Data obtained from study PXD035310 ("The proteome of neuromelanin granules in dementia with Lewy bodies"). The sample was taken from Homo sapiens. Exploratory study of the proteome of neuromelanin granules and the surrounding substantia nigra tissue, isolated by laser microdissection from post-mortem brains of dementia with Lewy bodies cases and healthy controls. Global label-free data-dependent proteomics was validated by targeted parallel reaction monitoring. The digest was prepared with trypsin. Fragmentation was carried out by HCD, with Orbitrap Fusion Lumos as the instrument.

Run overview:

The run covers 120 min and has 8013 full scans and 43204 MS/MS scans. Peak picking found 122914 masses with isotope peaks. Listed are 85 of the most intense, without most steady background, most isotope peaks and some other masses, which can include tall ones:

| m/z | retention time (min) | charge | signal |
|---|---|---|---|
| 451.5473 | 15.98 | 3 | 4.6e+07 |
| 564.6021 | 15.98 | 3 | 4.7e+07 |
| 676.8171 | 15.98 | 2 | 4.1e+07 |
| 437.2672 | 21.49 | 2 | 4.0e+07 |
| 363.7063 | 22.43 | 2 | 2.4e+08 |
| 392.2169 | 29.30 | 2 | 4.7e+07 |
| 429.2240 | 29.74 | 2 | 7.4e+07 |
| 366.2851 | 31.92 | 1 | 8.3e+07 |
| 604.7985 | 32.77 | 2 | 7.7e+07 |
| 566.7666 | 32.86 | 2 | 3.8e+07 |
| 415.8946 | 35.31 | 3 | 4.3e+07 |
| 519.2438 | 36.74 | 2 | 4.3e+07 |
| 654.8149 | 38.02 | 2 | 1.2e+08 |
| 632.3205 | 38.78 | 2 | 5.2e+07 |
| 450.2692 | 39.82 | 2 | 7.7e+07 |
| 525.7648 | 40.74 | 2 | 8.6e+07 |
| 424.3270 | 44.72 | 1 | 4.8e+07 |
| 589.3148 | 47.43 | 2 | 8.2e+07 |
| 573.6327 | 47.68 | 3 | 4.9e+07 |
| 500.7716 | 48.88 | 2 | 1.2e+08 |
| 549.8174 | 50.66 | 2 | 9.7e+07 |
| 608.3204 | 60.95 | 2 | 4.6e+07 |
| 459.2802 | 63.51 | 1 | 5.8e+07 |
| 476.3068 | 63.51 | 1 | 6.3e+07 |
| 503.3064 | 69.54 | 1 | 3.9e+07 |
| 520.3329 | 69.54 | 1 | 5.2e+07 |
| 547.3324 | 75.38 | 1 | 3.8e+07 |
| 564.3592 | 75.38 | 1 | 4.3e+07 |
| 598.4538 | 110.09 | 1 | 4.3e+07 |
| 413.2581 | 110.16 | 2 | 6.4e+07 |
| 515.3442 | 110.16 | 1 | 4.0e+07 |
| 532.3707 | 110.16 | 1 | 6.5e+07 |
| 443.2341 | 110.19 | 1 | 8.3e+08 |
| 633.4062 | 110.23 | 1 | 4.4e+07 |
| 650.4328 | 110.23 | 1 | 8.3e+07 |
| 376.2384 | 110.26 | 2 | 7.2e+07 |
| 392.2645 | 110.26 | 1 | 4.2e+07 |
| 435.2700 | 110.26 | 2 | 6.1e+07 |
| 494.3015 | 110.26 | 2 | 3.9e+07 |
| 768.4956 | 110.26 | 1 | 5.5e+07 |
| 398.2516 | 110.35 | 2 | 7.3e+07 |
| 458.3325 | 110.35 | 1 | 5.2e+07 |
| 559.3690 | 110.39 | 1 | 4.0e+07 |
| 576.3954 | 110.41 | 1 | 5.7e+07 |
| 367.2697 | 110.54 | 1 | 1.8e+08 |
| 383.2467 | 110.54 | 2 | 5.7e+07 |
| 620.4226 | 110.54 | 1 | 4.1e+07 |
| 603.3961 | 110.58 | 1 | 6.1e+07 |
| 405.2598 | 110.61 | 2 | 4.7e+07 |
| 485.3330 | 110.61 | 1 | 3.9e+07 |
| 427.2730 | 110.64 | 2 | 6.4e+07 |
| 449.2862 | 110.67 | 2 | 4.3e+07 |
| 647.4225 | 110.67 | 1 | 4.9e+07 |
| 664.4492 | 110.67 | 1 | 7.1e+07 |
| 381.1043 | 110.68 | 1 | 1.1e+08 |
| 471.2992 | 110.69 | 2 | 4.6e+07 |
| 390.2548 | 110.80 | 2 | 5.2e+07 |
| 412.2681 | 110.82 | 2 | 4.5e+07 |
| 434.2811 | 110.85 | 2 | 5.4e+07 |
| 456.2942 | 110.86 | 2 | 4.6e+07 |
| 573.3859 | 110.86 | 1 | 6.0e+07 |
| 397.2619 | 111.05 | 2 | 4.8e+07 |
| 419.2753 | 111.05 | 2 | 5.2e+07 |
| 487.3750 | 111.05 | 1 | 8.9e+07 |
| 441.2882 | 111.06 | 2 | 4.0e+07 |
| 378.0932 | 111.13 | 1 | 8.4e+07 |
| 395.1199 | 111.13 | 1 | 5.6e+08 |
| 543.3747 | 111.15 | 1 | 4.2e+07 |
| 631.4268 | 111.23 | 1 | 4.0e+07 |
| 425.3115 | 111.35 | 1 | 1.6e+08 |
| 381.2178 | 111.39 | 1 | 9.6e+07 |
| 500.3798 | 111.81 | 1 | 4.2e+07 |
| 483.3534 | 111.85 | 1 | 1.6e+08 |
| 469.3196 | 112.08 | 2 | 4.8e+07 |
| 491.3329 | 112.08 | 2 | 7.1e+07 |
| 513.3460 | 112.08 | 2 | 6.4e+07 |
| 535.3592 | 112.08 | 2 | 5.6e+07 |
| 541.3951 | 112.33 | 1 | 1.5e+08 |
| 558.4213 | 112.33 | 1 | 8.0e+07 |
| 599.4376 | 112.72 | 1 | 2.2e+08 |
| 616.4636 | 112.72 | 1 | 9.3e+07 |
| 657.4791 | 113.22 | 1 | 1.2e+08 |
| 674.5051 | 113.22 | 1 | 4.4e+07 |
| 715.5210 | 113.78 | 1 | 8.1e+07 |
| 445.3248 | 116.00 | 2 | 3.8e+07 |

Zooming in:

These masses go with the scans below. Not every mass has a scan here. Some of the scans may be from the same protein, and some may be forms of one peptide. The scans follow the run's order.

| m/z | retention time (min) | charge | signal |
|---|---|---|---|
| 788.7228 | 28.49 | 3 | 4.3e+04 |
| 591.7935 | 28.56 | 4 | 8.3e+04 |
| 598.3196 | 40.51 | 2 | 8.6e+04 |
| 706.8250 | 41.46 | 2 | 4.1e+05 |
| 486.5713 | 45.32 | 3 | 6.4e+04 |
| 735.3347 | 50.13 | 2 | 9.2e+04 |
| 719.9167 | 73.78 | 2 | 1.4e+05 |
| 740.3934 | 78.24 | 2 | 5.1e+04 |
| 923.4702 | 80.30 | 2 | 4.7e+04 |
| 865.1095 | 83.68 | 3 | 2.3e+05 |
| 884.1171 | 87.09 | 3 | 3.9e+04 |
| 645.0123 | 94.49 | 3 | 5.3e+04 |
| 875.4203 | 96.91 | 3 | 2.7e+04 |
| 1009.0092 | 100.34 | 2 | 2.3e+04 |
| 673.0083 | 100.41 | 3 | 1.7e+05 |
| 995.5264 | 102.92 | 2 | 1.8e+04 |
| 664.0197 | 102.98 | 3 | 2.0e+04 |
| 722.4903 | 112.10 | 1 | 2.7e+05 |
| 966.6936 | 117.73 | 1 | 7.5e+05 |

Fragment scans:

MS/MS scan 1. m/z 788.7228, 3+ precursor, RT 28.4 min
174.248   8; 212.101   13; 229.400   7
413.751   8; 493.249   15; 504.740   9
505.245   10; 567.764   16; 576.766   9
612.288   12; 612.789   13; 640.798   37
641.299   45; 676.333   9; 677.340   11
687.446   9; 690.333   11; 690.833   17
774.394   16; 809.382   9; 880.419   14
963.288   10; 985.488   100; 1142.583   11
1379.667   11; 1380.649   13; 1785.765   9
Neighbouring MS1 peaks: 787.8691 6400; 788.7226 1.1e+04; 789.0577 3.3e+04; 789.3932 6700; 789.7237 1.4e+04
Ranking:
- REHASIDAQSGAGVPNPSTSASPK, probability 0.90
From: NAD-dependent protein deacetylase sirtuin-2 (SIRT2, Q8IXJ6)
Annotated peaks:
677.340,y7
774.394,y8
985.488,y10
493.249,y10^2
809.382,b7
880.419,b8
504.740,b9^2
576.766,b11^2
612.288,b12^2
640.798,b13^2
1379.667,b14
690.333,b14^2
567.764,b11-18^2
212.101,internal PN
505.245,b9^2 M+1
612.789,b12^2 M+1
641.299,b13^2 M+1
690.833,b14^2 M+1

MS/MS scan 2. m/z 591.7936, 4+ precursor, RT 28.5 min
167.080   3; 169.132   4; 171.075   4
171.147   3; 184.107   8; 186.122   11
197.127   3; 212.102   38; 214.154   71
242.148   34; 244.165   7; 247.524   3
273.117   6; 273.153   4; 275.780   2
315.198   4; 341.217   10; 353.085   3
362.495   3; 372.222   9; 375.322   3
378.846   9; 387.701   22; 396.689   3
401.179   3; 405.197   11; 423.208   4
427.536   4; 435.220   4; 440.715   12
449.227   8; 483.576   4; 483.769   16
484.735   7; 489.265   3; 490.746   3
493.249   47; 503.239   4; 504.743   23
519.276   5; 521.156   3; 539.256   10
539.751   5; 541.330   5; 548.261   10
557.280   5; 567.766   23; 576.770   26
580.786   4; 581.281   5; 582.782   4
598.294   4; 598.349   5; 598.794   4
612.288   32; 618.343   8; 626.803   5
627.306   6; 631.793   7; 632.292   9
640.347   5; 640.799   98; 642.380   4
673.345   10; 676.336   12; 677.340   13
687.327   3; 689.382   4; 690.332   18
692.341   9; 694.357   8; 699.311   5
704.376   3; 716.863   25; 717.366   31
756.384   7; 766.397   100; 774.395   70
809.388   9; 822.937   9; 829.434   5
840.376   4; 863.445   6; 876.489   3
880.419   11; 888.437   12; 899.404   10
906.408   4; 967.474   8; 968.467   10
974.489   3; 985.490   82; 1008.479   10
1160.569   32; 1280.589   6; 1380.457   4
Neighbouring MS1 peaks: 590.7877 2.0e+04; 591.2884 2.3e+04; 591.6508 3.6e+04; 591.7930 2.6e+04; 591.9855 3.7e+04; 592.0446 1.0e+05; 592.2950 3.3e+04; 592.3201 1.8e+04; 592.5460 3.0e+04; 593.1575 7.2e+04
The same neutral mass as scan 1, at another charge and at about the same time. Recurring here: scan 1's b11^2, b12^2, b13^2, b14^2, y7, y8, y10 and y10^2.
Ranking:
- REHASIDAQSGAGVPNPSTSASPK, probability 0.99
From: NAD-dependent protein deacetylase sirtuin-2 (SIRT2, Q8IXJ6)
Annotated peaks:
244.165,y2
489.265,y5
677.340,y7
774.395,y8
387.701,y8^2
888.437,y9
985.490,y10
493.249,y10^2
423.208,b3
581.281,b5
694.357,b6
809.388,b7
405.197,b7^2
880.419,b8
440.715,b8^2
1008.479,b9
504.743,b9^2
548.261,b10^2
576.770,b11^2
612.288,b12^2
1280.589,b13
640.799,b13^2
427.536,b13^3
690.332,b14^2
756.384,y8-18
967.474,y10-18
968.467,y10-17
484.735,y10-17^2
598.294,y13-17^2
626.803,y14-17^2
539.256,b10-18^2
539.751,b10-17^2
567.766,b11-18^2
631.793,b13-18^2
632.292,b13-17^2
169.132,internal VP-28
184.107,internal PN-28
197.127,internal VP
212.102,internal PN
273.117,internal QSG
598.794,y13-17^2 M+1
627.306,y14-17^2 M+1

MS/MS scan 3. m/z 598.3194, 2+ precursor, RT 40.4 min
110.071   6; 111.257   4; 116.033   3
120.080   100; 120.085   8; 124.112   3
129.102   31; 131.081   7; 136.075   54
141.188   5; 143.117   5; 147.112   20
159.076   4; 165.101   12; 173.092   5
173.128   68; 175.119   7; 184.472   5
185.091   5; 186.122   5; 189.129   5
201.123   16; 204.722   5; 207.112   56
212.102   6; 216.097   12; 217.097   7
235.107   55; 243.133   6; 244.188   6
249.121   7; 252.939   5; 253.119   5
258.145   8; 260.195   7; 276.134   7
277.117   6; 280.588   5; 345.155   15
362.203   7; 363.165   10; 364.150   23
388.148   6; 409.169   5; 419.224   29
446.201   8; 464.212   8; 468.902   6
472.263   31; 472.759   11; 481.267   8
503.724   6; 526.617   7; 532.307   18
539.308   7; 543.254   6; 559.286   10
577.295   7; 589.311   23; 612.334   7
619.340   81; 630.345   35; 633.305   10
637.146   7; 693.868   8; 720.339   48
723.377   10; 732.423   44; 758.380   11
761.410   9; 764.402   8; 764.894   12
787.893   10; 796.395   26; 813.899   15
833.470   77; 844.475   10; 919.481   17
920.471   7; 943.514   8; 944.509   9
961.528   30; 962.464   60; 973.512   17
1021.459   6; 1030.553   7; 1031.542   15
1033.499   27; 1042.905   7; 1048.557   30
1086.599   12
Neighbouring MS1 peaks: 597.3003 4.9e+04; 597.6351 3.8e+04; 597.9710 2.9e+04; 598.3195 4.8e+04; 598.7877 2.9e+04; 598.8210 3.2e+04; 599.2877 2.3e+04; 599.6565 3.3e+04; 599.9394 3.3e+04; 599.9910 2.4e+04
Ranking:
- FSQTLSLGSQK, probability 0.99
From: NAD-dependent protein deacetylase sirtuin-2 (SIRT2, Q8IXJ6)
Annotated peaks:
147.112,y1
362.203,y3
419.224,y4
532.307,y5
619.340,y6
732.423,y7
833.470,y8
961.528,y9
481.267,y9^2
1048.557,y10
235.107,b2
363.165,b3
464.212,b4
577.295,b5
129.102,y1-18
258.145,y2-17
943.514,y9-18
944.509,y9-17
472.263,y9-18^2
472.759,y9-17^2
1030.553,y10-18
1031.542,y10-17
217.097,b2-18
345.155,b3-18
446.201,b4-18
559.286,b5-18
207.112,a2
589.311,p-18^2
173.128,internal LS-28
201.123,internal LS
216.097,internal SQ
120.080,imm(F)

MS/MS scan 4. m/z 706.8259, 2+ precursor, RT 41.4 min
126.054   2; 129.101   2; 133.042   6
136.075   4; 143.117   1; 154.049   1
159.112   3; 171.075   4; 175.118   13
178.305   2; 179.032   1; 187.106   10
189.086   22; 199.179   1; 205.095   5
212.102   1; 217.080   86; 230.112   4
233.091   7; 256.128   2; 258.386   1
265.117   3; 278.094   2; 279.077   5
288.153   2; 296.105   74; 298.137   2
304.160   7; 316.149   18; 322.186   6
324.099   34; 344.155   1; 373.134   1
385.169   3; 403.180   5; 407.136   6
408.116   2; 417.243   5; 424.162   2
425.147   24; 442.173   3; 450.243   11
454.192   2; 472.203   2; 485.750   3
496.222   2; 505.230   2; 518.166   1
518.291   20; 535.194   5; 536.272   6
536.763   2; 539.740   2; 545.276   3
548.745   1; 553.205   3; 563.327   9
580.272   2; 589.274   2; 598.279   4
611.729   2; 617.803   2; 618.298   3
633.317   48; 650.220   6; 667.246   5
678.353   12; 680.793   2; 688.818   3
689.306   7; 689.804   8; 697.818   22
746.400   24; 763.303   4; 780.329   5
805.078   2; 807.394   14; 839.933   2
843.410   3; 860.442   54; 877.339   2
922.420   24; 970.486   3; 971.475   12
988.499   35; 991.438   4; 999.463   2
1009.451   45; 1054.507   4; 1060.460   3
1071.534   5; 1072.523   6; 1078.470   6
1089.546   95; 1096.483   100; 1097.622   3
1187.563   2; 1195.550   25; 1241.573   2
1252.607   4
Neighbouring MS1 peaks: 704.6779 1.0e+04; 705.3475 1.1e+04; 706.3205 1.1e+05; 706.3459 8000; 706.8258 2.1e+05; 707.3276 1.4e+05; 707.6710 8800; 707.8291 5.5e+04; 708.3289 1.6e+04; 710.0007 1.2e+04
Ranking:
- C[Carbamidomethyl]YTQNIDTLER, probability 0.99
From: NAD-dependent protein deacetylase sirtuin-2 (SIRT2, Q8IXJ6)
Annotated peaks:
175.118,y1
304.160,y2
417.243,y3
518.291,y4
633.317,y5
746.400,y6
860.442,y7
988.499,y8
1089.546,y9
545.276,y9^2
1252.607,y10
324.099,b2
425.147,b3
553.205,b4
667.246,b5
780.329,b6
843.410,y7-17
970.486,y8-18
971.475,y8-17
485.750,y8-18^2
1071.534,y9-18
1072.523,y9-17
536.272,y9-18^2
536.763,y9-17^2
617.803,y10-18^2
618.298,y10-17^2
407.136,b3-18
535.194,b4-18
650.220,b5-17
763.303,b6-17
877.339,b7-18
133.042,a1
296.105,a2
697.818,p-18^2
189.086,internal DT-28
212.102,internal TQ-18
217.080,internal DT
230.112,internal TQ
265.117,internal YT
344.155,internal TQN
136.075,imm(Y)

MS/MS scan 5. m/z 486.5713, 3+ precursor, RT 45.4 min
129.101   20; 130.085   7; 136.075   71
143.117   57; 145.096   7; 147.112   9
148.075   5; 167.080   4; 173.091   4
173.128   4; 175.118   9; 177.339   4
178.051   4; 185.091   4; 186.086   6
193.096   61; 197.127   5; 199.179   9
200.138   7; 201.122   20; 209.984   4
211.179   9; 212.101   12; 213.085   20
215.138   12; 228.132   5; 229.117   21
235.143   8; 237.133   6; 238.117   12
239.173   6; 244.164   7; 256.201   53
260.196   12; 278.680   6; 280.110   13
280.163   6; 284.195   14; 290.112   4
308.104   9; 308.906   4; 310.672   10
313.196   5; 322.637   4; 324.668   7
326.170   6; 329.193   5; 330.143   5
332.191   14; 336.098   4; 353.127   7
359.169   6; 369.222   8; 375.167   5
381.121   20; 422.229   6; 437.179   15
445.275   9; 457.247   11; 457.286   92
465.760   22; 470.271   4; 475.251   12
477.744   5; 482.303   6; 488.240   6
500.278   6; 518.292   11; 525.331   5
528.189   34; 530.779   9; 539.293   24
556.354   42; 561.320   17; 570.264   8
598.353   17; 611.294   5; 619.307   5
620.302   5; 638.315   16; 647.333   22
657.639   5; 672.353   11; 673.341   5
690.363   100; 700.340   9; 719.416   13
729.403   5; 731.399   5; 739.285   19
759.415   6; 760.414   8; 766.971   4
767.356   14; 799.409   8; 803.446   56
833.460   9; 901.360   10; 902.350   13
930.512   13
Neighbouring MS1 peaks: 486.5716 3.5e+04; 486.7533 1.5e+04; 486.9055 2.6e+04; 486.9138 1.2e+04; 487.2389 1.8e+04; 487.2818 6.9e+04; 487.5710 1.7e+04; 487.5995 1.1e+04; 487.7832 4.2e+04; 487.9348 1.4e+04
Ranking:
- [Carbamidomethyl]-YC[Carbamidomethyl]FPNYVGRPK, probability 0.85
- anything else, probability 0.15
From: Beta-centractin (ACTR1B, P42025) (or a close relative)
Annotated peaks:
147.112,y1
244.164,y2
457.286,y4
556.354,y5
278.680,y5^2
719.416,y6
833.460,y7
930.512,y8
465.760,y8^2
539.293,y9^2
619.307,y10^2
381.121,b2
528.189,b3
739.285,b5
902.350,b6
129.101,y1-18
130.085,y1-17
457.247,y8-17^2
530.779,y9-17^2
193.096,a1
353.127,a2
313.196,internal VGR
359.169,internal FPN
375.167,internal PNY
136.075,imm(Y)

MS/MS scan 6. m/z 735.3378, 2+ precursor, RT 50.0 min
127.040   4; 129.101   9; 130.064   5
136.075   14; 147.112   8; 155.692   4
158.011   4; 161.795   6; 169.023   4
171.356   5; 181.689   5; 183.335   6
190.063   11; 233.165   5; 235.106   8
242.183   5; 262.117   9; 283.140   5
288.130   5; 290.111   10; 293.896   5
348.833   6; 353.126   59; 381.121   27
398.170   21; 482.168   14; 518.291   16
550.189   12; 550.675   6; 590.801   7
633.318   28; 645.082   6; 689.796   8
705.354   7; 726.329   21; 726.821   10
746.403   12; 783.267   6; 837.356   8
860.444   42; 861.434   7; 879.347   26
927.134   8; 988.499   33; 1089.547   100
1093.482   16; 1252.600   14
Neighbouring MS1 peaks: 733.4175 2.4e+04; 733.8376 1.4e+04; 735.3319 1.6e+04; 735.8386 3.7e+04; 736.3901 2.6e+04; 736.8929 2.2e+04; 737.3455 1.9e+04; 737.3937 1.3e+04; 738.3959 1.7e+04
Against scan 4, the neutral mass is about 57.02 Da heavier. Recurring here: that scan's y4, y5, y6, y7, y8, y9 and y10. Moved by the same mass: scan 4's b2 to 381.121, b3 to 482.168, b6 to 837.356.
Ranking:
- [Carbamidomethyl]-C[Carbamidomethyl]YTQNIDTLER, probability 0.90
From: NAD-dependent protein deacetylase sirtuin-2 (SIRT2, Q8IXJ6)
Annotated peaks:
518.291,y4
633.318,y5
746.403,y6
860.444,y7
988.499,y8
1089.547,y9
1252.600,y10
381.121,b2
482.168,b3
837.356,b6
190.063,a1
353.126,a2
726.329,p-18^2
726.821,p-17^2
136.075,imm(Y)

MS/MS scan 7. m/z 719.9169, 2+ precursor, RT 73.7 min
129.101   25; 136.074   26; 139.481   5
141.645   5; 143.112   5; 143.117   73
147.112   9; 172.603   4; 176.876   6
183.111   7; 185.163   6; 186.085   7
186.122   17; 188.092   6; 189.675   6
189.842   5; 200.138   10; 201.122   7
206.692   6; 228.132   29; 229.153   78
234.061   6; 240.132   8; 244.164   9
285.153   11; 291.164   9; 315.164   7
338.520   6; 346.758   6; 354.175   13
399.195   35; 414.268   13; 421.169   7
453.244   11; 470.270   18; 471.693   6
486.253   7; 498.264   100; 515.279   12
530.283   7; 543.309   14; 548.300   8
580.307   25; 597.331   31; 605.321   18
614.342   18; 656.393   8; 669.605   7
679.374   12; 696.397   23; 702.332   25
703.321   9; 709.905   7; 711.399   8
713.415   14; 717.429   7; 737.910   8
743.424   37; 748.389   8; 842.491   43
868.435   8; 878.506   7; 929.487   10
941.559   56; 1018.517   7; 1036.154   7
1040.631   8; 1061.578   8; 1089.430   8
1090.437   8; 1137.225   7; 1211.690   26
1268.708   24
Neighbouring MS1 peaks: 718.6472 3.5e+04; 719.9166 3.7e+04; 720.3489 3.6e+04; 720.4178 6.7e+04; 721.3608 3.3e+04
Ranking:
- [Carbamidomethyl]-LGGNVVVSLEGKPL, probability 0.75
- anything else, probability 0.25
From: Cofilin-2 (CFL2, Q9Y281), if the peptide is right
Annotated peaks:
229.153,y2
414.268,y4
543.309,y5
656.393,y6
743.424,y7
842.491,y8
941.559,y9
1040.631,y10
1211.690,y12
1268.708,y13
228.132,b2
285.153,b3
399.195,b4
498.264,b5
597.331,b6
696.397,b7
580.307,b6-17
679.374,b7-17
878.506,b9-18
143.117,a1
200.138,a2
470.270,a5
711.399,p-17^2
183.111,internal SL-18
186.122,internal GK
201.122,internal SL
315.164,internal EGK

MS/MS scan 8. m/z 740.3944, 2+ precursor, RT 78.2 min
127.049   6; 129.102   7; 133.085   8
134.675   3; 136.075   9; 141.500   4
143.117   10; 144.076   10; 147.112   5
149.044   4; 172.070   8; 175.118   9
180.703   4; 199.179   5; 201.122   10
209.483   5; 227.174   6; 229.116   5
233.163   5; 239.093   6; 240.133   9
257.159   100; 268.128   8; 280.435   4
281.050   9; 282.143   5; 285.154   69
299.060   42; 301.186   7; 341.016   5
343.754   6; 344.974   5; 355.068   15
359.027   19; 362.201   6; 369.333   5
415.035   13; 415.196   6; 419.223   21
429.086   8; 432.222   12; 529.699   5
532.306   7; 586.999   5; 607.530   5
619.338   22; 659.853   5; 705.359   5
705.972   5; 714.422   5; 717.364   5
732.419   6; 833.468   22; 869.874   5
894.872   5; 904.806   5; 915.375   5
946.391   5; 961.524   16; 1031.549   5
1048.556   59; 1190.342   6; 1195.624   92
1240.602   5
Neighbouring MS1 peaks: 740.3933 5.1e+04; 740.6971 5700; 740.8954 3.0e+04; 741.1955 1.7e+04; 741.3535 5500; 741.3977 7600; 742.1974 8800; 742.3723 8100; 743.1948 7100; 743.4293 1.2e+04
Against scan 3, this peptide measures about 284.15 Da heavier. Recurring here: that scan's y3, y4, y5, y6, y7, y8, y9 and y10.
Ranking:
- [Carbamidomethyl]-NLFSQTLSLGSQK, probability 0.75
- anything else, probability 0.25
From: NAD-dependent protein deacetylase sirtuin-2 (SIRT2, Q8IXJ6), if the peptide is right
Annotated peaks:
147.112,y1
362.201,y3
419.223,y4
532.306,y5
619.338,y6
732.419,y7
833.468,y8
961.524,y9
1048.556,y10
1195.624,y11
172.070,b1
285.154,b2
432.222,b3
129.102,y1-18
268.128,b2-17
415.196,b3-17
144.076,a1
257.159,a2
201.122,internal LS

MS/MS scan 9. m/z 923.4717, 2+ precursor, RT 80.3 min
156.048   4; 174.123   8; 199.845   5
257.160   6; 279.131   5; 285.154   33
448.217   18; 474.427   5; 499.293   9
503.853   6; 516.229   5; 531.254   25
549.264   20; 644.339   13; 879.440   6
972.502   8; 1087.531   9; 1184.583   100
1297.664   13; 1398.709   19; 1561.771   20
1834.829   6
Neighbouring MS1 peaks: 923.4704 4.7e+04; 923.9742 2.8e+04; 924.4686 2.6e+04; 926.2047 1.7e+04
Ranking:
- [Carbamidomethyl]-VQYTLPDGSTLDVGPAR, probability 0.40
- anything else, probability 0.60
From: Beta-centractin (ACTR1B, P42025), if the peptide is right
Annotated peaks:
499.293,y5
972.502,y10
1087.531,y11
1184.583,y12
1297.664,y13
1398.709,y14
1561.771,y15
285.154,b2
448.217,b3
549.264,b4
531.254,b4-18
644.339,b5-18
257.160,a2

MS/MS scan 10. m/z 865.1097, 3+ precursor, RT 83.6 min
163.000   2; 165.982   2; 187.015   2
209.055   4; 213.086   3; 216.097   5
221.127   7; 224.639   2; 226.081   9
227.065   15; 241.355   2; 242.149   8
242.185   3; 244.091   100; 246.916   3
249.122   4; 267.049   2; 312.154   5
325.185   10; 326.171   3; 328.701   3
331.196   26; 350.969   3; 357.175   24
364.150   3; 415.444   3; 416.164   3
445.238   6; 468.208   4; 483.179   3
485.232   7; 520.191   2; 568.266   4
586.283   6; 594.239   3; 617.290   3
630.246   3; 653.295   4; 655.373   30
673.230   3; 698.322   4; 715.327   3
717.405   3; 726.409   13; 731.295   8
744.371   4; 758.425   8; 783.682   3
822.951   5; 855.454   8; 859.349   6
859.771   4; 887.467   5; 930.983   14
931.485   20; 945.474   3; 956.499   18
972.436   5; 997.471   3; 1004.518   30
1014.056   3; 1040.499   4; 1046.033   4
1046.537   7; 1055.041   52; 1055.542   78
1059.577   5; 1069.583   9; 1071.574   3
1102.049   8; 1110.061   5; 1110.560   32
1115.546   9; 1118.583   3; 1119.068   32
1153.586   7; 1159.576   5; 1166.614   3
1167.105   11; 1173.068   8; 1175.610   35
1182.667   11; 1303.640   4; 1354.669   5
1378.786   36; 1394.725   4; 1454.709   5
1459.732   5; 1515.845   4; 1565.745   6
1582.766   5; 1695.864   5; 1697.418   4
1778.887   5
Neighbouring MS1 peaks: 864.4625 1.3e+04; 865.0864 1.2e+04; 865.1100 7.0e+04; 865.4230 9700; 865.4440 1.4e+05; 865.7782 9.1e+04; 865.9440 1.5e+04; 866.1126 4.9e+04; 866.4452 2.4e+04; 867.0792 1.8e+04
Ranking:
- DQLQTFSEEHPVLLTEAPLNPSK, probability 0.99
From: Beta-centractin (ACTR1B, P42025)
Annotated peaks:
331.196,y3
445.238,y4
655.373,y6
726.409,y7
855.454,y8
956.499,y9
1069.583,y10
1182.667,y11
1378.786,y13
1515.845,y14
758.425,y14^2
822.951,y15^2
887.467,y16^2
930.983,y17^2
1004.518,y18^2
1055.041,y19^2
1119.068,y20^2
1175.610,y21^2
244.091,b2
357.175,b3
485.232,b4
586.283,b5
1046.033,y19-18^2
1046.537,y19-17^2
1110.061,y20-18^2
1110.560,y20-17^2
1166.614,y21-18^2
1167.105,y21-17^2
226.081,b2-18
227.065,b2-17
468.208,b4-17
568.266,b5-18
216.097,a2
221.127,internal TF-28
242.149,internal QL
249.122,internal TF
325.185,internal PLN
364.150,internal FSE
483.179,internal SEEH
931.485,y17^2 M+1
1055.542,y19^2 M+1

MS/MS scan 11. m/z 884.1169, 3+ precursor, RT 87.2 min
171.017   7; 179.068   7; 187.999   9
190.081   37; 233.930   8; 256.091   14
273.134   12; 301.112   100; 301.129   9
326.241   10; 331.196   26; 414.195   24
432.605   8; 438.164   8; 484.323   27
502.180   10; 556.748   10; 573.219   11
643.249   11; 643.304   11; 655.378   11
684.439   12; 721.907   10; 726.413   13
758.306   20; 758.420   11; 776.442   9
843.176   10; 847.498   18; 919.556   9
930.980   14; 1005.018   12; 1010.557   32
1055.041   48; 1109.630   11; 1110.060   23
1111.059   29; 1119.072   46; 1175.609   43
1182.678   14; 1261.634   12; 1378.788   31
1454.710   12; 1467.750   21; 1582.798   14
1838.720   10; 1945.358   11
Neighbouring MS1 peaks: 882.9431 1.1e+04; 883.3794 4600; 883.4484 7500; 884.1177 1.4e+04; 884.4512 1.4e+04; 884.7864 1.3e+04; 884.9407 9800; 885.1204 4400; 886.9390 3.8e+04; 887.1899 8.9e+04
Against scan 10, this peptide measures about 57.02 Da heavier. Shared peaks include scan 10's y7, y11, y13, y14^2, y17^2, y19^2, y20^2 and y21^2. Moved by the same mass: that scan's b2 to 301.112, b3 to 414.195, b5 to 643.304.
Ranking:
- [Carbamidomethyl]-DQLQTFSEEHPVLLTEAPLNPSK, probability 0.60
- D[Carbamidomethyl]QLQTFSEEHPVLLTEAPLNPSK, probability 0.10
- anything else, probability 0.30
From: Beta-centractin (ACTR1B, P42025), if the peptide is right
Annotated peaks for the first candidate:
331.196,y3
655.378,y6
726.413,y7
1182.678,y11
1378.788,y13
758.420,y14^2
930.980,y17^2
1055.041,y19^2
1119.072,y20^2
1175.609,y21^2
301.112,b2
414.195,b3
643.304,b5
1110.060,y20-18^2
326.241,internal VLL

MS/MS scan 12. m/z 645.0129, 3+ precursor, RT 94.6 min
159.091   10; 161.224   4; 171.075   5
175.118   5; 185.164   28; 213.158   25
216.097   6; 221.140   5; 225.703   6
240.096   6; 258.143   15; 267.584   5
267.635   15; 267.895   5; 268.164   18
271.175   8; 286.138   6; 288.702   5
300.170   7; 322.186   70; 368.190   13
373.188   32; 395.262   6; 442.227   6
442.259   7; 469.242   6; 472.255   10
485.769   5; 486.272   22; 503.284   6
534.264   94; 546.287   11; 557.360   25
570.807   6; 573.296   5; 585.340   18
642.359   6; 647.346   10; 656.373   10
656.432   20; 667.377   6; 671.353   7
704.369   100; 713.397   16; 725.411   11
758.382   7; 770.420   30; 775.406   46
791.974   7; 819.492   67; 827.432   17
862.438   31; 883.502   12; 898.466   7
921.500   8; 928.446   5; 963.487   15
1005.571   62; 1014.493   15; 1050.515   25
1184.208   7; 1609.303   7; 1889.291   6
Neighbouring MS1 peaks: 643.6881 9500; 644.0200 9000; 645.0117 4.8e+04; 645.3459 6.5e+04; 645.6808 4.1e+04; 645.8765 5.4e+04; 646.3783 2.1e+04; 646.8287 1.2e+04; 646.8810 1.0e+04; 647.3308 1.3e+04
Ranking:
- VIC[Carbamidomethyl]LVGAGISTSAGIPDFR, probability 0.99
From: NAD-dependent protein deacetylase sirtuin-2 (SIRT2, Q8IXJ6)
Annotated peaks:
175.118,y1
322.186,y2
534.264,y4
267.635,y4^2
647.346,y5
704.369,y6
775.406,y7
862.438,y8
963.487,y9
1050.515,y10
213.158,b2
373.188,b3
486.272,b4
585.340,b5
642.359,b6
713.397,b7
770.420,b8
883.502,b9
758.382,y7-17
573.296,y11-18^2
185.164,a2
216.097,internal SAG
258.143,internal GIS
268.164,internal GIP
Apparently also in the isolation window: ATLWYVPLSLK/2 at m/z 645.88, with b4 472.255, y5 557.360, y6 656.432, y7 819.492, y8 1005.571

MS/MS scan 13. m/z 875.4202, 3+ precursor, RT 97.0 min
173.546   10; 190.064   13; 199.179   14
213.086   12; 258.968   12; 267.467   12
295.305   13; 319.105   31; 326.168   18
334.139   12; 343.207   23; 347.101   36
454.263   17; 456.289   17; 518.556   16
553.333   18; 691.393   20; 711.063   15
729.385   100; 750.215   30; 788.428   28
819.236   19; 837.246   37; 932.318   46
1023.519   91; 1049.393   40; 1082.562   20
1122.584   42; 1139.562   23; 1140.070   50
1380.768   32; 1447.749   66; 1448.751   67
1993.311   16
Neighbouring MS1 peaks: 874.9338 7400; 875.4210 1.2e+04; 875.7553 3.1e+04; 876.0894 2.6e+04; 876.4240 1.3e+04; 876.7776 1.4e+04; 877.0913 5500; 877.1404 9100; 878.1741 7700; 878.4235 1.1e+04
Ranking:
- [Carbamidomethyl]-C[Carbamidomethyl]EDC[Carbamidomethyl]QSLVKPDIVFFGESLPAR, probability 0.40
- anything else, probability 0.60
From: NAD-dependent protein deacetylase sirtuin-2 (SIRT2, Q8IXJ6), if the peptide is right
Annotated peaks:
343.207,y3
456.289,y4
729.385,y7
1023.519,y9
1122.584,y10
1447.749,y13
788.428,y14^2
1139.562,y20^2
347.101,b2
750.215,b5
837.246,b6
1049.393,b8
819.236,b6-18
932.318,b7-18
190.064,a1
319.105,a2
213.086,internal PD
326.168,internal PDI
334.139,internal FGE
454.263,internal KPDI
1140.070,y20^2 M+1
1448.751,y13 M+1

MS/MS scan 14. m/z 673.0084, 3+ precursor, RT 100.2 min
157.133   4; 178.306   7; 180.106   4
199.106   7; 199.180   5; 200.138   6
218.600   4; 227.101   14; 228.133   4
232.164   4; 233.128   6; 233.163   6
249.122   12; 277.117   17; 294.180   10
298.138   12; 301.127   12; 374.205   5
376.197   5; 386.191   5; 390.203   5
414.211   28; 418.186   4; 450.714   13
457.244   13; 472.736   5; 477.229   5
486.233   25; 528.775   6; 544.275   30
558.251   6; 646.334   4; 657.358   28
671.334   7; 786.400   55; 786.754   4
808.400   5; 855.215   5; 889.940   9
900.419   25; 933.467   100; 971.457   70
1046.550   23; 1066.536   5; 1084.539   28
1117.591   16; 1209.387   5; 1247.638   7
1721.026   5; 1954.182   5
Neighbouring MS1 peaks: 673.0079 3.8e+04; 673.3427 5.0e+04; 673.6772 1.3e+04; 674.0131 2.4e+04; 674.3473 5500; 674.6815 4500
Ranking:
- YHLPYPEAIFEISYFK, probability 0.99
From: NAD-dependent protein deacetylase sirtuin-2 (SIRT2, Q8IXJ6)
Annotated peaks:
294.180,y2
457.244,y3
544.275,y4
657.358,y5
786.400,y6
933.467,y7
1046.550,y8
1117.591,y9
301.127,b2
414.211,b3
386.191,b6^2
900.419,b7
450.714,b7^2
971.457,b8
486.233,b8^2
1084.539,b9
477.229,b8-18^2
1066.536,b9-18
199.106,internal PE-28
227.101,internal PE
249.122,internal FE-28
277.117,internal FE
298.138,internal PEA
374.205,internal LPY
390.203,internal IFE
558.251,internal PYPEA
671.334,internal PYPEAI

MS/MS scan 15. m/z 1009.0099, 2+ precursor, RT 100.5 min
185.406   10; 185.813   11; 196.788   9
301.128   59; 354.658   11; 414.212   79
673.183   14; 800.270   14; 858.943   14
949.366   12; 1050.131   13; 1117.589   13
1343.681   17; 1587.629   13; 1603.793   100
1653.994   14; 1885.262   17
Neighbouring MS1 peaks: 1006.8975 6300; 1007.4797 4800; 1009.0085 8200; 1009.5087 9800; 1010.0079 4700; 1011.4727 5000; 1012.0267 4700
Same neutral mass as scan 14, in a different charge state and at about the same time. The peaks in common include scan 14's b2, b3 and y9.
Ranking:
- YHLPYPEAIFEISYFK, probability 0.90
From: NAD-dependent protein deacetylase sirtuin-2 (SIRT2, Q8IXJ6)
Annotated peaks:
1117.589,y9
1343.681,y11
1603.793,y13
858.943,y14^2
301.128,b2
414.212,b3

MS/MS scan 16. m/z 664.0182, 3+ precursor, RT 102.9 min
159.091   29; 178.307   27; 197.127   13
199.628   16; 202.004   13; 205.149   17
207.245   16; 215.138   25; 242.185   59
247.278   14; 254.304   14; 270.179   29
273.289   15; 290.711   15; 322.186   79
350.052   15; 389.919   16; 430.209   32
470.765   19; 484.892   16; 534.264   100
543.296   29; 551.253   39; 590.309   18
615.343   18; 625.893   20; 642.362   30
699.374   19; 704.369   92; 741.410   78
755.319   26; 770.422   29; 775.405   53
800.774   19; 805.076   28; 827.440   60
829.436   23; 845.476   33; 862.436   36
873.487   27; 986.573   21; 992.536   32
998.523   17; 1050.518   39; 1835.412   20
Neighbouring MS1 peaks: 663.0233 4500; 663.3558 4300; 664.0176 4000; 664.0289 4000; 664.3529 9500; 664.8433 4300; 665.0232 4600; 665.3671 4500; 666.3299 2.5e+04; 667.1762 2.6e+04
Against scan 12, this peptide measures about 57.02 Da heavier. Recurring here: that scan's y2, y4, y6, y7, y8 and y10. Shifted by that mass: that scan's b2 to 270.179, b3 to 430.209, b4 to 543.296, b5 to 642.362, b6 to 699.374.
Ranking:
- [Carbamidomethyl]-VIC[Carbamidomethyl]LVGAGISTSAGIPDFR, probability 0.70
- anything else, probability 0.30
From: NAD-dependent protein deacetylase sirtuin-2 (SIRT2, Q8IXJ6), if the peptide is right
Annotated peaks:
322.186,y2
534.264,y4
704.369,y6
775.405,y7
862.436,y8
1050.518,y10
270.179,b2
430.209,b3
543.296,b4
642.362,b5
699.374,b6
770.422,b7
827.440,b8
242.185,a2

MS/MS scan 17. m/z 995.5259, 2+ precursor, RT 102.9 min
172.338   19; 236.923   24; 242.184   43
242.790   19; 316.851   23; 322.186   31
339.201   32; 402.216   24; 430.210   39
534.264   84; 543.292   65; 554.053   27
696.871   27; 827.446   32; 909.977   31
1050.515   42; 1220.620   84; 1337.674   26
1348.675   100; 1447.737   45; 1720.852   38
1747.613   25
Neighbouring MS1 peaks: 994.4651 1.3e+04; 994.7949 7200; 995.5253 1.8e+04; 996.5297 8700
Compared with scan 12, the neutral mass is about 57.02 Da heavier. The peaks in common include scan 12's y2, y4 and y10. Moved by the same mass: scan 12's b3 to 430.210, b4 to 543.292, b8 to 827.446.
Ranking:
- [Carbamidomethyl]-VIC[Carbamidomethyl]LVGAGISTSAGIPDFR, probability 0.70
- anything else, probability 0.30
From: NAD-dependent protein deacetylase sirtuin-2 (SIRT2, Q8IXJ6), if the peptide is right
Annotated peaks:
322.186,y2
534.264,y4
1050.515,y10
1220.620,y12
1348.675,y14
1447.737,y15
1720.852,y17
430.210,b3
543.292,b4
827.446,b8
242.184,a2
402.216,a3
339.201,internal AGIP

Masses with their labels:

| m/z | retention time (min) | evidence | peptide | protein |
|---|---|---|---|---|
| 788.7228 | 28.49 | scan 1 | REHASIDAQSGAGVPNPSTSASPK | SIRT2 |
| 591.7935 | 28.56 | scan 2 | REHASIDAQSGAGVPNPSTSASPK | SIRT2 |
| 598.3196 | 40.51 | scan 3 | FSQTLSLGSQK | SIRT2 |
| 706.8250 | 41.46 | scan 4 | C[Carbamidomethyl]YTQNIDTLER | SIRT2 |
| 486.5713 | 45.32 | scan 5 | [Carbamidomethyl]-YC[Carbamidomethyl]FPNYVGRPK | ACTR1B (or a close relative) |
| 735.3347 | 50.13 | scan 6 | [Carbamidomethyl]-C[Carbamidomethyl]YTQNIDTLER | SIRT2 |
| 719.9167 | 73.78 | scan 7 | [Carbamidomethyl]-LGGNVVVSLEGKPL (uncertain) | CFL2, if the peptide is right |
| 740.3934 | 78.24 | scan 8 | [Carbamidomethyl]-NLFSQTLSLGSQK (uncertain) | SIRT2, if the peptide is right |
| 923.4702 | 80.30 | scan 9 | [Carbamidomethyl]-VQYTLPDGSTLDVGPAR (only a guess) | ACTR1B, if the peptide is right |
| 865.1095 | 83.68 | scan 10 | DQLQTFSEEHPVLLTEAPLNPSK | ACTR1B |
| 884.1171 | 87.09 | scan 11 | [Carbamidomethyl]-DQLQTFSEEHPVLLTEAPLNPSK (uncertain) | ACTR1B, if the peptide is right |
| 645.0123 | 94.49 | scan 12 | VIC[Carbamidomethyl]LVGAGISTSAGIPDFR | SIRT2 |
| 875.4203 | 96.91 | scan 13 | [Carbamidomethyl]-C[Carbamidomethyl]EDC[Carbamidomethyl]QSLVKPDIVFFGESLPAR (only a guess) | SIRT2, if the peptide is right |
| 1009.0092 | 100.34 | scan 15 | YHLPYPEAIFEISYFK | SIRT2 |
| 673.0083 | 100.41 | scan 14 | YHLPYPEAIFEISYFK | SIRT2 |
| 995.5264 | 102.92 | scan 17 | [Carbamidomethyl]-VIC[Carbamidomethyl]LVGAGISTSAGIPDFR (uncertain) | SIRT2, if the peptide is right |
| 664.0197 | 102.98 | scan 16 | [Carbamidomethyl]-VIC[Carbamidomethyl]LVGAGISTSAGIPDFR (uncertain) | SIRT2, if the peptide is right |
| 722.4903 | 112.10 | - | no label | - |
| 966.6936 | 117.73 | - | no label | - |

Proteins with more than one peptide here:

- Scans 1, 2, 3, 4, 6, 12, 14 and 15: 5 peptides of NAD-dependent protein deacetylase sirtuin-2 (SIRT2, Q8IXJ6). These scans cover residues 45-55, 79-97, 110-125, 164-174 and 347-370 of its 389 residues. Scans 8, 13, 16 and 17 may belong here too.
- Scans 5 and 10: 2 peptides of Beta-centractin (ACTR1B, P42025). These scans cover residues 33-43 and 97-119 of its 376 residues. 1 of the peptides could also come from a close relative. Scans 9 and 11 may belong here too.